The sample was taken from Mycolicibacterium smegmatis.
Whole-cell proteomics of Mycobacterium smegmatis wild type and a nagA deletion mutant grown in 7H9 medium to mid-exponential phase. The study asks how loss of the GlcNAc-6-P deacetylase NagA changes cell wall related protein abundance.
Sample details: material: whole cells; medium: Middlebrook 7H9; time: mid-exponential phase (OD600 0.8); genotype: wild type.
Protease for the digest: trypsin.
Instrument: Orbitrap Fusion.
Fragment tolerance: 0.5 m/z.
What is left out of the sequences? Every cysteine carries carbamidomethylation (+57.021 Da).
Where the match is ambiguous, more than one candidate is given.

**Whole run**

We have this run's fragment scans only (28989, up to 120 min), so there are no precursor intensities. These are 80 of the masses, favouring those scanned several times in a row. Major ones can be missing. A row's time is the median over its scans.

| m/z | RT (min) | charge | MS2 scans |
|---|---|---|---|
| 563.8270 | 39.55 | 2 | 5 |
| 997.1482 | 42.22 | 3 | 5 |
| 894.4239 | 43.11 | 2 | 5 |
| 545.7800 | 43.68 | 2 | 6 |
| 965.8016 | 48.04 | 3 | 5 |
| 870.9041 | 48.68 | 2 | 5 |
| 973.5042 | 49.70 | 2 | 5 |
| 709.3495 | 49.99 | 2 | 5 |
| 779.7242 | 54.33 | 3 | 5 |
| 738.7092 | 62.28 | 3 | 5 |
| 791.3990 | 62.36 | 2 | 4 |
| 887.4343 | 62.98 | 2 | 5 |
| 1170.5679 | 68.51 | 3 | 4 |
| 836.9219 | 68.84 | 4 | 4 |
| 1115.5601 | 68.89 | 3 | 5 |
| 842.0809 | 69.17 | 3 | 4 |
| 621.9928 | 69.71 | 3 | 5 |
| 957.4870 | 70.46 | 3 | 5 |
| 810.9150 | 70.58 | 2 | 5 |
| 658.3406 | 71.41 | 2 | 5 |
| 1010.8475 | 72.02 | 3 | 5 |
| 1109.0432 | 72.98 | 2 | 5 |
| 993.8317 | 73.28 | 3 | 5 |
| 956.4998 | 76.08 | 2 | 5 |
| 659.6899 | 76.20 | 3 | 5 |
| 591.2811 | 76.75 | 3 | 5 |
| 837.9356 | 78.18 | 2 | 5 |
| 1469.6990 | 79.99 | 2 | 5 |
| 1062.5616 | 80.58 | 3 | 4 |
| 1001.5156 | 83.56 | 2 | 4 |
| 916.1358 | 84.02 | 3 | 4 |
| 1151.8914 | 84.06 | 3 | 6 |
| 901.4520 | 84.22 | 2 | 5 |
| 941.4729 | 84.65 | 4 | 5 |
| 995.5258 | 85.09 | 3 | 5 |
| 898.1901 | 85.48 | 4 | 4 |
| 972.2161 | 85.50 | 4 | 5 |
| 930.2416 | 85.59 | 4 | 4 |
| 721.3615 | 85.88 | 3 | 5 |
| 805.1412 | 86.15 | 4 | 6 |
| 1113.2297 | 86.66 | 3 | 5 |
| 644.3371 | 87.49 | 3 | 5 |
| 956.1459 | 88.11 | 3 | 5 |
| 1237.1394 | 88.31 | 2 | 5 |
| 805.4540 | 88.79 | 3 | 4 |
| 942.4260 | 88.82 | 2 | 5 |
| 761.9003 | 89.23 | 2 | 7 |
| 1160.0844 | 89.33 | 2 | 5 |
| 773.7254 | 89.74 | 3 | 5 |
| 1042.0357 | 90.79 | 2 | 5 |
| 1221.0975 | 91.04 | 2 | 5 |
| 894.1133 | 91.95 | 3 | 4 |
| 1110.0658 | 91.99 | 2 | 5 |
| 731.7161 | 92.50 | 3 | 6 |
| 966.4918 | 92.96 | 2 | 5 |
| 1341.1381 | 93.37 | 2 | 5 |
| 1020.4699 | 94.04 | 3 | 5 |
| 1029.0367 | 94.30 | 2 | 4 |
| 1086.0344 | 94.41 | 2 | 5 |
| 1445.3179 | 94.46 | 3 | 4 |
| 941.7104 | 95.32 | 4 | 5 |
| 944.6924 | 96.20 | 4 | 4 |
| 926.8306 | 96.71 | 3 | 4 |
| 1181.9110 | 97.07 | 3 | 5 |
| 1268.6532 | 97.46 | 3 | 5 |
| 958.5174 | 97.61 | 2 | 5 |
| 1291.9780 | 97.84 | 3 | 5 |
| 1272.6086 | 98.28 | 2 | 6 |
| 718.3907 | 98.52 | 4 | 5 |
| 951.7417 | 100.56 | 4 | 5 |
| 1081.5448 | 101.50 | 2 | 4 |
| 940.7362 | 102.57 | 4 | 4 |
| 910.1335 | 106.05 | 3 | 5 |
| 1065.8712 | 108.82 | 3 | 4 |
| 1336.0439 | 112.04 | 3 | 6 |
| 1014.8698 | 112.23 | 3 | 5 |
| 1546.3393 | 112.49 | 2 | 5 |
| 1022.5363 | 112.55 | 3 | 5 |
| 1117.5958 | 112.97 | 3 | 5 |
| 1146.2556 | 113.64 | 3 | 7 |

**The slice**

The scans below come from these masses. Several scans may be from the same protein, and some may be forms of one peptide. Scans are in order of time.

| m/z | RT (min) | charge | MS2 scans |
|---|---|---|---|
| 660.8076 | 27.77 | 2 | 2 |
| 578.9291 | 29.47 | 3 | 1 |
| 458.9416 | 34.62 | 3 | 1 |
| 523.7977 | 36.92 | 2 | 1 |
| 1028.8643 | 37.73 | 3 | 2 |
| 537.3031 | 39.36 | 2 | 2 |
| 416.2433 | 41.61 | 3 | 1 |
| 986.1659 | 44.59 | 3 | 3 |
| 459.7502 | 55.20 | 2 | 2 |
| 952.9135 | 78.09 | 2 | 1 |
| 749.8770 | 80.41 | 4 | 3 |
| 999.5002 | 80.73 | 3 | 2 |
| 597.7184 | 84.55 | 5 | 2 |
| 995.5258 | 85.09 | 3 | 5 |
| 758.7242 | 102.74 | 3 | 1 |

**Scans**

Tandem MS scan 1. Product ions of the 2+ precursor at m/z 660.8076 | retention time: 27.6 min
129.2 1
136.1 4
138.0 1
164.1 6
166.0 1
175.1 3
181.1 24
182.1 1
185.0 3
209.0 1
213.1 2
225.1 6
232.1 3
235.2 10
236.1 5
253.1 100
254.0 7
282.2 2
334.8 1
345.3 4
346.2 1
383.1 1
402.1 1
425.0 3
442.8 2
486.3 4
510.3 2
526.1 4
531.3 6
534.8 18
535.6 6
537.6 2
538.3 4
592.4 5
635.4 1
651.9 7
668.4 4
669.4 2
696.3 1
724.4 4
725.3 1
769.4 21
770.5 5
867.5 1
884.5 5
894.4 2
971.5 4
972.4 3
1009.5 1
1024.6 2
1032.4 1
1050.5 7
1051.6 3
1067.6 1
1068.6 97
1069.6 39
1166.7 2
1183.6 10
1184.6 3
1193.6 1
Putative peptide: HDPSDTHWLGR (prob. 0.99)
From: Transketolase (tkt, A0QWY0)
Peak identities:
y1 175.1
y2 232.1
y3 345.3
y4 531.3
y5 668.4
y6 769.4
y7 884.5
y7²⁺ 442.8
y8 971.5
y8²⁺ 486.3
y9 1068.6
y9²⁺ 534.8
y10 1183.6
y10²⁺ 592.4
b2 253.1
y9-H2O 1050.5
b2-H2O 235.2
a2 225.1
precursor-H2O²⁺ 651.9
y5 13C 669.4
y6 13C 770.5
y8 13C 972.4
y9 13C 1069.6
y10 13C 1184.6

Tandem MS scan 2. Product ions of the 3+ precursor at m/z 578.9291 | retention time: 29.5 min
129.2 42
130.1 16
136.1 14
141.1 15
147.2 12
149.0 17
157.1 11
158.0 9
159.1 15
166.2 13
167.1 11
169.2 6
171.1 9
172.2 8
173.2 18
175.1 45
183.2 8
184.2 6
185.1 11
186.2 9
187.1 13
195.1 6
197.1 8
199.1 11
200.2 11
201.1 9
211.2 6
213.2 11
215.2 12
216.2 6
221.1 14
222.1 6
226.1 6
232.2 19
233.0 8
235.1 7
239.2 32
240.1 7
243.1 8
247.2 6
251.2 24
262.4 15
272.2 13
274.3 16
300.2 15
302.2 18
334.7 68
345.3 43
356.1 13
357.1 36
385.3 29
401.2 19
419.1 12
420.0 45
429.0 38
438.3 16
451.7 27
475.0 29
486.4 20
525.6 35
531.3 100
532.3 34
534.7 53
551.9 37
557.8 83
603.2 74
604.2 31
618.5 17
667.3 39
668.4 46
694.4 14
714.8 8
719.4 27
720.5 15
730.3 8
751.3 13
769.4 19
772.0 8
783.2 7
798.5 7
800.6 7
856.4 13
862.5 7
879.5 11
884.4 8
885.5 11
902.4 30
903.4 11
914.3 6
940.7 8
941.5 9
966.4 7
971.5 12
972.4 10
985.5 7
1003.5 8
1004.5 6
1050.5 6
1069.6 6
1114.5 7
Compared with scan 1, this peptide measures about 414.16 Da heavier. Recurring here: that scan's y2, y3, y4, y5, y6, y7, y8 and y8²⁺. Moved by the same mass: that scan's b2 to 667.3 (b5 here).
Putative peptide: (-17.03)-QM(+15.99)RHDPSDTHWLGR (prob. 0.99)
From: Transketolase (tkt, A0QWY0)
Peak identities:
y1 175.1
y2 232.2
y3 345.3
y3²⁺ 173.2
y4 531.3
y5 668.4
y6 769.4
y6²⁺ 385.3
y7 884.4
y8 971.5
y8²⁺ 486.4
b5 667.3
b8 966.4
b10²⁺ 603.2
y1-H2O 157.1
y2-NH3 215.2
b13-H2O²⁺ 772.0
W immonium 159.1
y4 13C 532.3
y8 13C 972.4

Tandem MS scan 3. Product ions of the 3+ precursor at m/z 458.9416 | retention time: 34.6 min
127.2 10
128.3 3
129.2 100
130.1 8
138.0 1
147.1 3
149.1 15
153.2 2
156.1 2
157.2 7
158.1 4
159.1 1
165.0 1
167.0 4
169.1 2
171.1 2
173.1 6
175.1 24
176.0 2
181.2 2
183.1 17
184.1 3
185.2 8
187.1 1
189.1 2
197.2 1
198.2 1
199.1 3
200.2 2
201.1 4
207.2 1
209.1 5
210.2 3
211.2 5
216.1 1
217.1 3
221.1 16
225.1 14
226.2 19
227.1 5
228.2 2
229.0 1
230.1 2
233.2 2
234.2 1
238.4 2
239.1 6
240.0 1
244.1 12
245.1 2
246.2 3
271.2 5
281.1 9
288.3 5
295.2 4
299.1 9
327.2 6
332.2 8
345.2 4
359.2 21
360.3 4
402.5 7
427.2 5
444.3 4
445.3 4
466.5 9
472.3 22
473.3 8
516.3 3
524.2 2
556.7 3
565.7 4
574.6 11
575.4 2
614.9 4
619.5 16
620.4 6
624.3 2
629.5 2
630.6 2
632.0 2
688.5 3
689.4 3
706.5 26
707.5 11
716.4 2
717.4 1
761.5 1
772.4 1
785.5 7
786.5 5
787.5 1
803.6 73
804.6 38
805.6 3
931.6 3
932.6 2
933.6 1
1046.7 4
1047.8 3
Putative peptide: KVTDKPSFIALR (prob. 0.99)
From: Transketolase (tkt, A0QWY0)
Peak identities:
y1 175.1
y2 288.3
y3 359.2
y4 472.3
y5 619.5
y6 706.5
y7 803.6
y7²⁺ 402.5
y8 931.6
y8²⁺ 466.5
y9 1046.7
y10²⁺ 574.6
b4 444.3
y2-NH3 271.2
y7-H2O 785.5
b2-NH3 211.2
y3 13C 360.3
y4 13C 473.3
y5 13C 620.4
y6 13C 707.5
y7 13C 804.6
y9 13C 1047.8

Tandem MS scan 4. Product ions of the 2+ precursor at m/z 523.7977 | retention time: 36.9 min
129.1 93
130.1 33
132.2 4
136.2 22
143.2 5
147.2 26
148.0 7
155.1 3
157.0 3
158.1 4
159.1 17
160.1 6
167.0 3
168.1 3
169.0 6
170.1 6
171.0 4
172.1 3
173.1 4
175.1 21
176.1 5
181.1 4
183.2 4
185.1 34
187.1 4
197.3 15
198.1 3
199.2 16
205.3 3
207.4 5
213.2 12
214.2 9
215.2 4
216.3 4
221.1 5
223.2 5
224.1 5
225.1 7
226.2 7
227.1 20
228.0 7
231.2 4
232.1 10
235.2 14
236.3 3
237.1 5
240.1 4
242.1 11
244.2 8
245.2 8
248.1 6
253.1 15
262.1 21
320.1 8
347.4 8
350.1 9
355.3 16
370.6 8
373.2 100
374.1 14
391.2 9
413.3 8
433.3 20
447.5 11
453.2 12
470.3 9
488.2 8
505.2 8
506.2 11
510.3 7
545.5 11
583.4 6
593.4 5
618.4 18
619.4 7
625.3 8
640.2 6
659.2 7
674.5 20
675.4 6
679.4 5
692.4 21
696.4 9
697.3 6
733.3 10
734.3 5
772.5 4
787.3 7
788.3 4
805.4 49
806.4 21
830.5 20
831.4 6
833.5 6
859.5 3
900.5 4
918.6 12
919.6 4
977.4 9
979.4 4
Putative peptide: KILGFDPEK (prob. 0.99)
From: Transketolase (tkt, A0QWY0)
Peak identities:
y1 147.2
y3 373.2
y4 488.2
y6 692.4
y7 805.4
y8 918.6
b2 242.1
b3 355.3
b6 674.5
y1-H2O 129.1
y4-H2O 470.3
y5-NH3 618.4
y7-H2O 787.3
b2-H2O 224.1
b2-NH3 225.1
y3 13C 374.1
y5-NH3 13C 619.4
y7 13C 806.4
y8 13C 919.6

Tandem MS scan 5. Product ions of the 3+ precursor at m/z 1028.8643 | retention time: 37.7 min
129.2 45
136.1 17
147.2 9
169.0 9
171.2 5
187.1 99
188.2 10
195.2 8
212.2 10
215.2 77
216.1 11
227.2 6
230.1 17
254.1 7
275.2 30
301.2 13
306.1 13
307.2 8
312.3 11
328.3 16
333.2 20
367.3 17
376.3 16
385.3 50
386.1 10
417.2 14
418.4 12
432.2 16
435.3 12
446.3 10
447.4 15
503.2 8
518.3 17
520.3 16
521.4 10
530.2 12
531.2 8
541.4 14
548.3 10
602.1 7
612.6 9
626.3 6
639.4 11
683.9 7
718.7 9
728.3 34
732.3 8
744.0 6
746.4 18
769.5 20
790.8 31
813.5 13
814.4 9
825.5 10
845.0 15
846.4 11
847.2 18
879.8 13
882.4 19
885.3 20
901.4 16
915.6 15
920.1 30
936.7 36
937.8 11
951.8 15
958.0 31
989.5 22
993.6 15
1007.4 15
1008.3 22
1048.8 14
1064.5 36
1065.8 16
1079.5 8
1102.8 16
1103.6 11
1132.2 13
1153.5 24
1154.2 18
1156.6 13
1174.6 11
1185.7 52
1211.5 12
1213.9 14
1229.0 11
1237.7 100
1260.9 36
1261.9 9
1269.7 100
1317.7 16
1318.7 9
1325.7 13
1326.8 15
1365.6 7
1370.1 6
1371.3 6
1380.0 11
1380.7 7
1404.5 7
Putative peptide: TIIGYPAPNKM(+15.99)NTGGVHGSALGADEVAATKK (prob. 0.99)
From: Transketolase (tkt, A0QWY0)
Peak identities:
y1 147.2
y2 275.2
y3 376.3
y5 518.3
y7 746.4
y10 989.5
y11 1102.8
y13 1260.9
y14 1317.7
y15²⁺ 728.3
y19²⁺ 885.3
y22²⁺ 1079.5
y24³⁺ 790.8
b2 215.2
b3 328.3
b4 385.3
b5 548.3
b8 813.5
b11²⁺ 602.1
b21²⁺ 1048.8
y1-H2O 129.2
y12-NH3 1156.6
y28-H2O²⁺ 1370.1
b4-H2O 367.3
a2 187.1
a5 520.3
a11 1174.6
Y immonium 136.1
b4 13C 386.1
y11 13C 1103.6
y13 13C 1261.9
y14 13C 1318.7

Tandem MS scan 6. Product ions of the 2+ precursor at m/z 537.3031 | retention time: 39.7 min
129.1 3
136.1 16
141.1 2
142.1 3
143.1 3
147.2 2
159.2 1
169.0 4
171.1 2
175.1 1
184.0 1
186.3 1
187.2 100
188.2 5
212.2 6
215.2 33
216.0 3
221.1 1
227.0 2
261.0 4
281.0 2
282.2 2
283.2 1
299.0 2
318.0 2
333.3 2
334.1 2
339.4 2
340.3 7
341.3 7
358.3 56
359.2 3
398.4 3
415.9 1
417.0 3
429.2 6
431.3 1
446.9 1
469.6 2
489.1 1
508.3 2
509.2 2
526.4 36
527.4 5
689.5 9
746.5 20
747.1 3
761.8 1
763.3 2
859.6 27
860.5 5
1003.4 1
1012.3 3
Putative peptide: TIIGYPAPNK (prob. 0.99)
From: Transketolase (tkt, A0QWY0)
Peak identities:
y1 147.2
y3 358.3
y4 429.2
y5 526.4
y6 689.5
y7 746.5
y8 859.6
b2 215.2
y1-H2O 129.1
y3-H2O 340.3
y3-NH3 341.3
y5-NH3 509.2
a2 187.2
Y immonium 136.1
y3 13C 359.2
y5 13C 527.4
y8 13C 860.5

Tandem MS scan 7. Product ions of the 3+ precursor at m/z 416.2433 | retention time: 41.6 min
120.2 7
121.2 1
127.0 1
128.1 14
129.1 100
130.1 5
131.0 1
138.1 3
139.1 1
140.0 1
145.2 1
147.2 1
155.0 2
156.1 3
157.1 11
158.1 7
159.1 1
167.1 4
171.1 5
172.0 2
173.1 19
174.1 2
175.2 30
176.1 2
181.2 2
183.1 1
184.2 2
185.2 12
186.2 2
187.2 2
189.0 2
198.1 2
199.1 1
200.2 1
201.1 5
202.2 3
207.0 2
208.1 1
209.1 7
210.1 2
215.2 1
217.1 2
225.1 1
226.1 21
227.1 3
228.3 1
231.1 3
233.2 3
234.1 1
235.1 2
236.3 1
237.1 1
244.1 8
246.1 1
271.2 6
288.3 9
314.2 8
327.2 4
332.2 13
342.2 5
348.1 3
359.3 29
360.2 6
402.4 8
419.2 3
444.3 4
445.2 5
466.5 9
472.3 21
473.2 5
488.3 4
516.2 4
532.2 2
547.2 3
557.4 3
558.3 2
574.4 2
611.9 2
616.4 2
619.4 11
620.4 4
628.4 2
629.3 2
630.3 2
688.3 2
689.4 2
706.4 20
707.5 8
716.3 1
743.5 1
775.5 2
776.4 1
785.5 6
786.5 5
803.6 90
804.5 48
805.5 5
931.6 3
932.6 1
Compared with scan 3, the neutral mass is about 128.09 Da lighter. Shared peaks include scan 3's y3, y4, y5, y6, y7, y7²⁺, y8 and y8²⁺.
Putative peptide: VTDKPSFIALR (prob. 0.99)
From: Transketolase (tkt, A0QWY0)
Peak identities:
y1 175.2
y2 288.3
y3 359.3
y4 472.3
y5 619.4
y6 706.4
y7 803.6
y7²⁺ 402.4
y8 931.6
y8²⁺ 466.5
b2 201.1
b4 444.3
b7 775.5
y1-H2O 157.1
y3-NH3 342.2
y7-H2O 785.5
a2 173.1
F immonium 120.2
y3 13C 360.2
y4 13C 473.2
y5 13C 620.4
y6 13C 707.5
b7 13C 776.4
y7 13C 804.5
y8 13C 932.6

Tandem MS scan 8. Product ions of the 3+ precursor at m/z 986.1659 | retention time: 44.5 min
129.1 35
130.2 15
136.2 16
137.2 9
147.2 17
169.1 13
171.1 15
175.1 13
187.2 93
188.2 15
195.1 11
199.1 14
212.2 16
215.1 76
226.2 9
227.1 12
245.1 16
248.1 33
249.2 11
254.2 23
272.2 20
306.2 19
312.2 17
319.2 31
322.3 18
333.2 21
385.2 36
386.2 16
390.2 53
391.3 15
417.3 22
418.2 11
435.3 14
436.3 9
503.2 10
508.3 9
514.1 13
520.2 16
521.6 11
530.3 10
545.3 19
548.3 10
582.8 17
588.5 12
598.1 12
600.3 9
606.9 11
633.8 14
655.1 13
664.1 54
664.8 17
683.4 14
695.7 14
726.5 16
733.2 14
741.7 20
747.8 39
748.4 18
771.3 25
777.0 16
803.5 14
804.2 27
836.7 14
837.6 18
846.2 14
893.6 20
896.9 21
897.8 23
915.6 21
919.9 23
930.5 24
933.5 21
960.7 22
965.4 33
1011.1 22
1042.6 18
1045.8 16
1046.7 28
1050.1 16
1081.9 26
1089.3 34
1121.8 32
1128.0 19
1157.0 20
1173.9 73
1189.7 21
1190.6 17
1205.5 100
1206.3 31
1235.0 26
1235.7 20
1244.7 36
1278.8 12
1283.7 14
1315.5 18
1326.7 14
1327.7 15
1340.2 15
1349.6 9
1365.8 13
Against scan 5, the neutral mass is about 128.10 Da lighter. Recurring here: that scan's b2, b4, b5 and y1. Shifted by that mass, divided by the ion's charge: that scan's y3 to 248.1 (y2 here), y5 to 390.2 (y4 here), y14 to 1189.7 (y13 here), y15²⁺ to 664.1 (y14²⁺ here), y24³⁺ to 747.8 (y23³⁺ here).
Putative peptide: TIIGYPAPNKM(+15.99)NTGGVHGSALGADEVAATK (prob. 0.99)
From: Transketolase (tkt, A0QWY0)
Peak identities:
y1 147.2
y2 248.1
y3 319.2
y4 390.2
y13 1189.7
y14 1326.7
y14²⁺ 664.1
y23³⁺ 747.8
y24²⁺ 1157.0
y25²⁺ 1205.5
b2 215.1
b4 385.2
b5 548.3
b25²⁺ 1235.0
y1-H2O 129.1
y6-H2O 600.3
a2 187.2
a5 520.2
Y immonium 136.2
y4 13C 391.3
y13 13C 1190.6

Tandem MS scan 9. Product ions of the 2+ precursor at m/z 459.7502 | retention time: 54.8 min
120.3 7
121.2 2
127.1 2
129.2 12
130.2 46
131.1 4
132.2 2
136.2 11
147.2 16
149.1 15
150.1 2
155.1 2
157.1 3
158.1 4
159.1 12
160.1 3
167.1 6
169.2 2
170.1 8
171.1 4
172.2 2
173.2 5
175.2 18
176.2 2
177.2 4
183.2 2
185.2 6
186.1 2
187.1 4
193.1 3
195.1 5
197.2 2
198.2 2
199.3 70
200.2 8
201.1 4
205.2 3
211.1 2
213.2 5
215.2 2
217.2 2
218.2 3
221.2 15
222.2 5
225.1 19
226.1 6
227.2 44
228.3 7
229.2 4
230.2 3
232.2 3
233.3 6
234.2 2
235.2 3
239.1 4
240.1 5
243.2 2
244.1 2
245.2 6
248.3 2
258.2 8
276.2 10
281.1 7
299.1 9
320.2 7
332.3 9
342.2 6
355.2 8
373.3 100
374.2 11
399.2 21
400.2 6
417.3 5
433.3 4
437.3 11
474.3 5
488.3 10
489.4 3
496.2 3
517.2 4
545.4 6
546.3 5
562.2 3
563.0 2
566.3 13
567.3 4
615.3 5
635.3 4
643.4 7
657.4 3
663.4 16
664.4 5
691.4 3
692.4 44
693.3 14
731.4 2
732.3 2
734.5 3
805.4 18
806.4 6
Relative to scan 4, the neutral mass is about 128.09 Da lighter. Recurring here: scan 4's y1, y3, y4, y6 and y7. Moved by the same mass: scan 4's b3 to 227.2 (b2 here).
Putative peptide: ILGFDPEK (prob. 0.99)
From: Transketolase (tkt, A0QWY0)
Peak identities:
y1 147.2
y2 276.2
y3 373.3
y4 488.3
y5 635.3
y6 692.4
y7 805.4
b2 227.2
b6 643.4
y1-H2O 129.2
y1-NH3 130.2
y2-H2O 258.2
y3-H2O 355.2
a2 199.3
y3 13C 374.2
y4 13C 489.4
y6 13C 693.3
y7 13C 806.4

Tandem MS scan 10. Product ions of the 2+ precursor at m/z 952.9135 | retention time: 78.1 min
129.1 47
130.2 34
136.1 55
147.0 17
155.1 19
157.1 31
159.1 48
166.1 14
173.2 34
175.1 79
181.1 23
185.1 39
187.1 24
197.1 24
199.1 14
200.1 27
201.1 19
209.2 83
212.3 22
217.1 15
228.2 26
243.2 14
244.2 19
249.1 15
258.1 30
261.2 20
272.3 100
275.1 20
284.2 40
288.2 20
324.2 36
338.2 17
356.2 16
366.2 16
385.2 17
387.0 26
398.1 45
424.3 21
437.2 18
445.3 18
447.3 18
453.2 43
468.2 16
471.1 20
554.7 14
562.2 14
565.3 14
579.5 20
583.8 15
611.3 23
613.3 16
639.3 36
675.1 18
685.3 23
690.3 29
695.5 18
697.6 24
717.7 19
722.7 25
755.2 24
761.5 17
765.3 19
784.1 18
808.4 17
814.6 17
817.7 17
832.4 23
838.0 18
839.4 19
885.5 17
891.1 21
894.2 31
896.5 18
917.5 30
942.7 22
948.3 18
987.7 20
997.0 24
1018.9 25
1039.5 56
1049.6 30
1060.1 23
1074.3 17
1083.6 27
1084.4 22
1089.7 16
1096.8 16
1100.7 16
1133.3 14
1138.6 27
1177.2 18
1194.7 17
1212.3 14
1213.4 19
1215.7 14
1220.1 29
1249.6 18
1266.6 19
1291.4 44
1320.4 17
Putative peptide: AHDEWQVSFDEWAER (prob. 0.99)
From: Transketolase (tkt, A0QWY0)
Peak identities:
y1 175.1
y5 690.3
y8 1039.5
y9 1138.6
y10 1266.6
y14²⁺ 917.5
b2 209.2
b3 324.2
b4 453.2
b5 639.3
y1-H2O 157.1
y10-NH3 1249.6
a2 181.1
a5 611.3
W immonium 159.1

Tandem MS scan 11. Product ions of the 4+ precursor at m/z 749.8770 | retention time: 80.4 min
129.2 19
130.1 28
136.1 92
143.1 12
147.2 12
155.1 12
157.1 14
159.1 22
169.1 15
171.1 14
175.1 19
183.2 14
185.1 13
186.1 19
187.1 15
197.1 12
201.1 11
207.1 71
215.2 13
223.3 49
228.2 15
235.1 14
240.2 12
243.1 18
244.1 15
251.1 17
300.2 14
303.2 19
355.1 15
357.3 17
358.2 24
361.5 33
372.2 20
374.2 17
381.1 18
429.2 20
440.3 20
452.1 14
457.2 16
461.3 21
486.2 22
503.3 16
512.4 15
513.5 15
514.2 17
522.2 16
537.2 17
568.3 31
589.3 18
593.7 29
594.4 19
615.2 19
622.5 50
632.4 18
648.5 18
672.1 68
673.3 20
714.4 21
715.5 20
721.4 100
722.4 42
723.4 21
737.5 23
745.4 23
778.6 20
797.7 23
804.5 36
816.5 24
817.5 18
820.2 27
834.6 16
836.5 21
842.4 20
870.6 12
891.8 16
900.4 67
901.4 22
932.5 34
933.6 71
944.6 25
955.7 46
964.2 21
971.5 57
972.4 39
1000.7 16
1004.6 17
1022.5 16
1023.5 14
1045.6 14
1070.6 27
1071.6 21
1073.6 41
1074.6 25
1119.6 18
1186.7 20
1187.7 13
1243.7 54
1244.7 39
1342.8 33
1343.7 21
Putative peptide: AYGWHVQEVQGGENVVGIEQALEEARK (prob. 0.99)
From: Transketolase (tkt, A0QWY0)
Peak identities:
y1 147.2
y2 303.2
y3 374.2
y4 503.3
y5 632.4
y6 745.4
y7 816.5
y8 944.6
y9 1073.6
y10 1186.7
y11 1243.7
y11²⁺ 622.5
y12 1342.8
y12²⁺ 672.1
y17²⁺ 900.4
y18²⁺ 964.2
b5 615.2
b6 714.4
b7 842.4
b8 971.5
b9 1070.6
y1-H2O 129.2
y1-NH3 130.1
y3-NH3 357.3
a2 207.1
b13²⁺ or y13²⁺ 721.4
y14²⁺ or b14²⁺ 778.6
Y immonium 136.1
W immonium 159.1
b8 13C 972.4
b9 13C 1071.6
y9 13C 1074.6
y10 13C 1187.7
y11 13C 1244.7
y12 13C 1343.7

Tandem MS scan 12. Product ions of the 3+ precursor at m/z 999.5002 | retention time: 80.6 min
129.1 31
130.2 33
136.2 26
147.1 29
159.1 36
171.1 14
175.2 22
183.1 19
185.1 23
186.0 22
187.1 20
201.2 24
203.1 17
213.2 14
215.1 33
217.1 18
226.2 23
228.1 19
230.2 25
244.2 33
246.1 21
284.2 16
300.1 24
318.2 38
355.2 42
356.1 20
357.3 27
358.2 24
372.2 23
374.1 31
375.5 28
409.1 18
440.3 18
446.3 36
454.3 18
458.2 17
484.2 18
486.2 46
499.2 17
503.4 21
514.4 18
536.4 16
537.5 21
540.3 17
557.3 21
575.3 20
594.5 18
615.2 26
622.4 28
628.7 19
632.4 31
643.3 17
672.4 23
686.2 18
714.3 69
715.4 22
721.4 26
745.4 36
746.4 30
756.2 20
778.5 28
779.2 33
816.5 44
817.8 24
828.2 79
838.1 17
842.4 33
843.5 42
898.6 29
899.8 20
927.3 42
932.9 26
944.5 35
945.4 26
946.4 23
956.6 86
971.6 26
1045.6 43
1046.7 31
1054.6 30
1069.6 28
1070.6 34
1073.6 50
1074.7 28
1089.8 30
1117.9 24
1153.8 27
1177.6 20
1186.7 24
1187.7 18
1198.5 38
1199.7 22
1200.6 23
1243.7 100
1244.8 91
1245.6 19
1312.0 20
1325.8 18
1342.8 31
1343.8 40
The same neutral mass as scan 11, at another charge and at about the same time. Shared peaks include scan 11's y6, y7, y8, y9, y10, y11, y11²⁺ and y12.
Putative peptide: AYGWHVQEVQGGENVVGIEQALEEARK (prob. 0.99)
From: Transketolase (tkt, A0QWY0)
Peak identities:
y1 147.1
y3 374.1
y4 503.4
y5 632.4
y6 745.4
y7 816.5
y8 944.5
y9 1073.6
y9²⁺ 537.5
y10 1186.7
y11 1243.7
y11²⁺ 622.4
y12 1342.8
y18³⁺ 643.3
b5 615.2
b6 714.3
b7 842.4
b8 971.6
b9 1070.6
b10 1198.5
b15²⁺ 828.2
y1-H2O 129.1
y3-NH3 357.3
y12-NH3 1325.8
b2-H2O 217.1
b8²⁺ or y4-NH3 486.2
b13²⁺ or y13²⁺ 721.4
b14²⁺ or y14²⁺ 778.5
Y immonium 136.2
W immonium 159.1
b6 13C 715.4
y8 13C 945.4
y9 13C 1074.7
y10 13C 1187.7
b10 13C 1199.7
y11 13C 1244.8

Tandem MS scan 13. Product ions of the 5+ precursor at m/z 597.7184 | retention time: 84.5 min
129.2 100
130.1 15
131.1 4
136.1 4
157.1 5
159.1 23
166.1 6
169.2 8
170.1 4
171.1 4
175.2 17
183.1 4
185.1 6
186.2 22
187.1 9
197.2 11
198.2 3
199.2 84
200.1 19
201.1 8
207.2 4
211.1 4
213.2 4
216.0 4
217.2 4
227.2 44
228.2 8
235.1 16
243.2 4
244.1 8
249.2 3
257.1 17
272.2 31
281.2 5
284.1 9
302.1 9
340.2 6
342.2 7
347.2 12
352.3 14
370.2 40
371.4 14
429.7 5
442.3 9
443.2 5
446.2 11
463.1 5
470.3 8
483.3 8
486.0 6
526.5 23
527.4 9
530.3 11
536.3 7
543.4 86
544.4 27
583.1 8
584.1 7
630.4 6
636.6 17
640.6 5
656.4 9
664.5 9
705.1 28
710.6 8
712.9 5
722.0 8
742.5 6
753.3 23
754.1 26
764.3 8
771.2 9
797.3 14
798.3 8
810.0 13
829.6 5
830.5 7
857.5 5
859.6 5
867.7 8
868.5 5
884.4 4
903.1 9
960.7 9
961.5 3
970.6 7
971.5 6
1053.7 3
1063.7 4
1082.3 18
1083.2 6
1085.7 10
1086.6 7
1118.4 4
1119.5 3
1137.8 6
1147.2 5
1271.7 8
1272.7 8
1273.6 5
Putative peptide: LLAGKLPEGWDADLPHWDLDAKPVATR (prob. 0.99)
From: Transketolase (tkt, A0QWY0)
Peak identities:
y1 175.2
y3 347.2
y4 446.2
y5 543.4
y5²⁺ 272.2
y7 742.5
y9 970.6
y10 1085.7
y11 1271.7
y11²⁺ 636.6
y12²⁺ 705.1
y13²⁺ 753.3
y14²⁺ 810.0
y15²⁺ 867.7
y16²⁺ 903.1
y17²⁺ 960.7
y18²⁺ 1053.7
y19²⁺ 1082.3
y21³⁺ 797.3
b2 227.2
b5 483.3
y1-H2O 157.1
a2 199.2
W immonium 159.1
y5 13C 544.4
y10 13C 1086.6

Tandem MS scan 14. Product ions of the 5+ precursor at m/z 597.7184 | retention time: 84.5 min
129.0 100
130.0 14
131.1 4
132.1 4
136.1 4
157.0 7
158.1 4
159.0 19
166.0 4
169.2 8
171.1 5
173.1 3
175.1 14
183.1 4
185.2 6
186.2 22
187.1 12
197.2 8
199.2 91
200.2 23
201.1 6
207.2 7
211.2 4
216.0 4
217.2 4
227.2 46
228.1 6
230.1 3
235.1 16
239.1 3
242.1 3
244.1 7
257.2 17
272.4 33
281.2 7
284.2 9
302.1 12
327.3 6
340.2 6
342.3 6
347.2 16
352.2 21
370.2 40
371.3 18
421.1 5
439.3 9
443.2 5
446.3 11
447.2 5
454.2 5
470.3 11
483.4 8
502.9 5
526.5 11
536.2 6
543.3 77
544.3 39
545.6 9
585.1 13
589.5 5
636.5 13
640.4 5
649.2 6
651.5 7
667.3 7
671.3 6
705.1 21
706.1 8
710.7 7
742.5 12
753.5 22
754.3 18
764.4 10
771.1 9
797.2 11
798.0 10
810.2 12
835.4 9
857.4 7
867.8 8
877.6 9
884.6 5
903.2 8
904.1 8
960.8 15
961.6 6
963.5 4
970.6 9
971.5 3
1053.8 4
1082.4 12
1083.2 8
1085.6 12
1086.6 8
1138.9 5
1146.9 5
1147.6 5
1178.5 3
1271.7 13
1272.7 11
The same precursor as scan 13 and at about the same time. The peaks in common include that scan's y11²⁺, y12²⁺, y13²⁺, y14²⁺, y15²⁺, y17²⁺, y19²⁺ and y21³⁺.
Putative peptide: LLAGKLPEGWDADLPHWDLDAKPVATR (prob. 0.99)
From: Transketolase (tkt, A0QWY0)
Peak identities:
y1 175.1
y3 347.2
y4 446.3
y5 543.3
y5²⁺ 272.4
y6 671.3
y7 742.5
y9 970.6
y10 1085.6
y11 1271.7
y11²⁺ 636.5
y12²⁺ 705.1
y13²⁺ 753.5
y14²⁺ 810.2
y15²⁺ 867.8
y17²⁺ 960.8
y19²⁺ 1082.4
y21³⁺ 797.2
y23³⁺ 877.6
b2 227.2
b5 483.4
b5²⁺ 242.1
b25³⁺ 904.1
a2 199.2
W immonium 159.0
y4 13C 447.2
y9 13C 971.5
y10 13C 1086.6
y11 13C 1272.7

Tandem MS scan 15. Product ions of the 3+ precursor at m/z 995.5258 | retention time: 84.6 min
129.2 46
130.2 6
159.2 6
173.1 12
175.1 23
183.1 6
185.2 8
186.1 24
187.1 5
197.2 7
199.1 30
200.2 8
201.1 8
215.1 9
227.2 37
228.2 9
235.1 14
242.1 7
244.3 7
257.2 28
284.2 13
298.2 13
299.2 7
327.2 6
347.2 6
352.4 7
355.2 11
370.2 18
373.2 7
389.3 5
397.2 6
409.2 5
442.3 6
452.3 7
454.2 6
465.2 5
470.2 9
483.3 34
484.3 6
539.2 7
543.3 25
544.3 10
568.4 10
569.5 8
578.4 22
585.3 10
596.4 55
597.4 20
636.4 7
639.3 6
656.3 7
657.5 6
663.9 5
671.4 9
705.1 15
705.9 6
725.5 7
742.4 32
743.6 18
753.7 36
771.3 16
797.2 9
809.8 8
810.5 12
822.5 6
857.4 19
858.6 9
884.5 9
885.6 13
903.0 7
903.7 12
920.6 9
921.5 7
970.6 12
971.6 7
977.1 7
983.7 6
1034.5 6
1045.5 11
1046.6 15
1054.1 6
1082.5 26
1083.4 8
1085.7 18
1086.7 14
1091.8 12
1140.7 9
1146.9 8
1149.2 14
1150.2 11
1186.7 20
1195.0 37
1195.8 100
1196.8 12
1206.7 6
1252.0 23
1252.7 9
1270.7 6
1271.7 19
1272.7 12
The same neutral mass as scan 13, at another charge and at about the same time. Recurring here: that scan's y10, y11, y11²⁺, y12²⁺, y13²⁺, y16²⁺, y19²⁺ and y21³⁺.
Putative peptide: LLAGKLPEGWDADLPHWDLDAKPVATR (prob. 0.99)
From: Transketolase (tkt, A0QWY0)
Peak identities:
y1 175.1
y5 543.3
y6 671.4
y7 742.4
y9 970.6
y10 1085.7
y11 1271.7
y11²⁺ 636.4
y12²⁺ 705.1
y13²⁺ 753.7
y16²⁺ 903.0
y19²⁺ 1082.5
y20²⁺ 1146.9
y21²⁺ 1195.0
y21³⁺ 797.2
y22²⁺ 1252.0
b2 227.2
b3 298.2
b4 355.2
b5 483.3
b6 596.4
b8 822.5
y7-NH3 725.5
b6-H2O 578.4
a2 199.1
a6 568.4
y8 or b16²⁺ 857.4
W immonium 159.2
b5 13C 484.3
y5 13C 544.3
b6 13C 597.4
y7 13C 743.6
y9 13C 971.6
y10 13C 1086.7
y11 13C 1272.7

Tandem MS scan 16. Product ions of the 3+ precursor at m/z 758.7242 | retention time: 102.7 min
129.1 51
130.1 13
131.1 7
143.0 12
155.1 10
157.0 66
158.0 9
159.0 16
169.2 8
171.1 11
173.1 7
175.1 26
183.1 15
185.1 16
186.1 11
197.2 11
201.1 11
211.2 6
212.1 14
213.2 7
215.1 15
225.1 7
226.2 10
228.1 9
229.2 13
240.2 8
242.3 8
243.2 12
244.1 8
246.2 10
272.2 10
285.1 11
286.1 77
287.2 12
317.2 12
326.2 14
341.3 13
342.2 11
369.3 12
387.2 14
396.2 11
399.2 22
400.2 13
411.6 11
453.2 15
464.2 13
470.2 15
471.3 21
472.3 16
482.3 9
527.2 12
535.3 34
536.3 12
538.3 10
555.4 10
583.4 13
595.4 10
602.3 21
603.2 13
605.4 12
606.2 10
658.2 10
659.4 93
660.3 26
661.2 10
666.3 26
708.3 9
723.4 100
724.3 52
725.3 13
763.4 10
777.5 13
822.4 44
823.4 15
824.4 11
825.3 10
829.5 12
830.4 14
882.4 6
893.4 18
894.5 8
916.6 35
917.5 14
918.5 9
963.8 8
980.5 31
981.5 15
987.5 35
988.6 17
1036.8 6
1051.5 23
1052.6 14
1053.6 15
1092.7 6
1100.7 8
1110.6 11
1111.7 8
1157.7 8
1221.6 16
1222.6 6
Putative peptide: GVEITTGPLGQGLASAVGMAM(+15.99)AAR (prob. 0.99)
From: Transketolase (tkt, A0QWY0)
Peak identities:
y1 175.1
y2 246.2
y3 317.2
y4 464.2
y5 535.3
y6 666.3
y7 723.4
y8 822.4
y9 893.4
y10 980.5
y11 1051.5
y13 1221.6
b2 157.0
b3 286.1
b4 399.2
b11 1053.6
b12 1110.6
b12-H2O 1092.7
a2 129.1
y5 13C 536.3
y7 13C 724.3
y8 13C 823.4
y9 13C 894.5
y10 13C 981.5
y11 13C 1052.6
b12 13C 1111.7
y13 13C 1222.6

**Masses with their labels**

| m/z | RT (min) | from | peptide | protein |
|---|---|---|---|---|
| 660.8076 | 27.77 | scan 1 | HDPSDTHWLGR | tkt |
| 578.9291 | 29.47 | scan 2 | (-17.03)-QM(+15.99)RHDPSDTHWLGR | tkt |
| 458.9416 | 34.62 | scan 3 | KVTDKPSFIALR | tkt |
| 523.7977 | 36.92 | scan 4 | KILGFDPEK | tkt |
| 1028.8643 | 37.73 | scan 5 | TIIGYPAPNKM(+15.99)NTGGVHGSALGADEVAATKK | tkt |
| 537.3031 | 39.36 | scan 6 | TIIGYPAPNK | tkt |
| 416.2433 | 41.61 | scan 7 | VTDKPSFIALR | tkt |
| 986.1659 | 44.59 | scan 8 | TIIGYPAPNKM(+15.99)NTGGVHGSALGADEVAATK | tkt |
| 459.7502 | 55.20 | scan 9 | ILGFDPEK | tkt |
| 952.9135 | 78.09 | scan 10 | AHDEWQVSFDEWAER | tkt |
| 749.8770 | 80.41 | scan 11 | AYGWHVQEVQGGENVVGIEQALEEARK | tkt |
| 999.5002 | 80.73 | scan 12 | AYGWHVQEVQGGENVVGIEQALEEARK | tkt |
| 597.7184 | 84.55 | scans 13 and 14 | LLAGKLPEGWDADLPHWDLDAKPVATR | tkt |
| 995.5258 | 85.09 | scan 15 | LLAGKLPEGWDADLPHWDLDAKPVATR | tkt |
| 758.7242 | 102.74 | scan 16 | GVEITTGPLGQGLASAVGMAM(+15.99)AAR | tkt |

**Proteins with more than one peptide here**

- Scans 1, 2, 3, 4, 5, 6, 7, 8, 9, 10, 11, 12, 13, 14, 15 and 16: 13 peptides of Transketolase (tkt, A0QWY0). These scans cover residues 63-76, 127-150, 229-305, 327-341 and 352-378 of its 696 residues.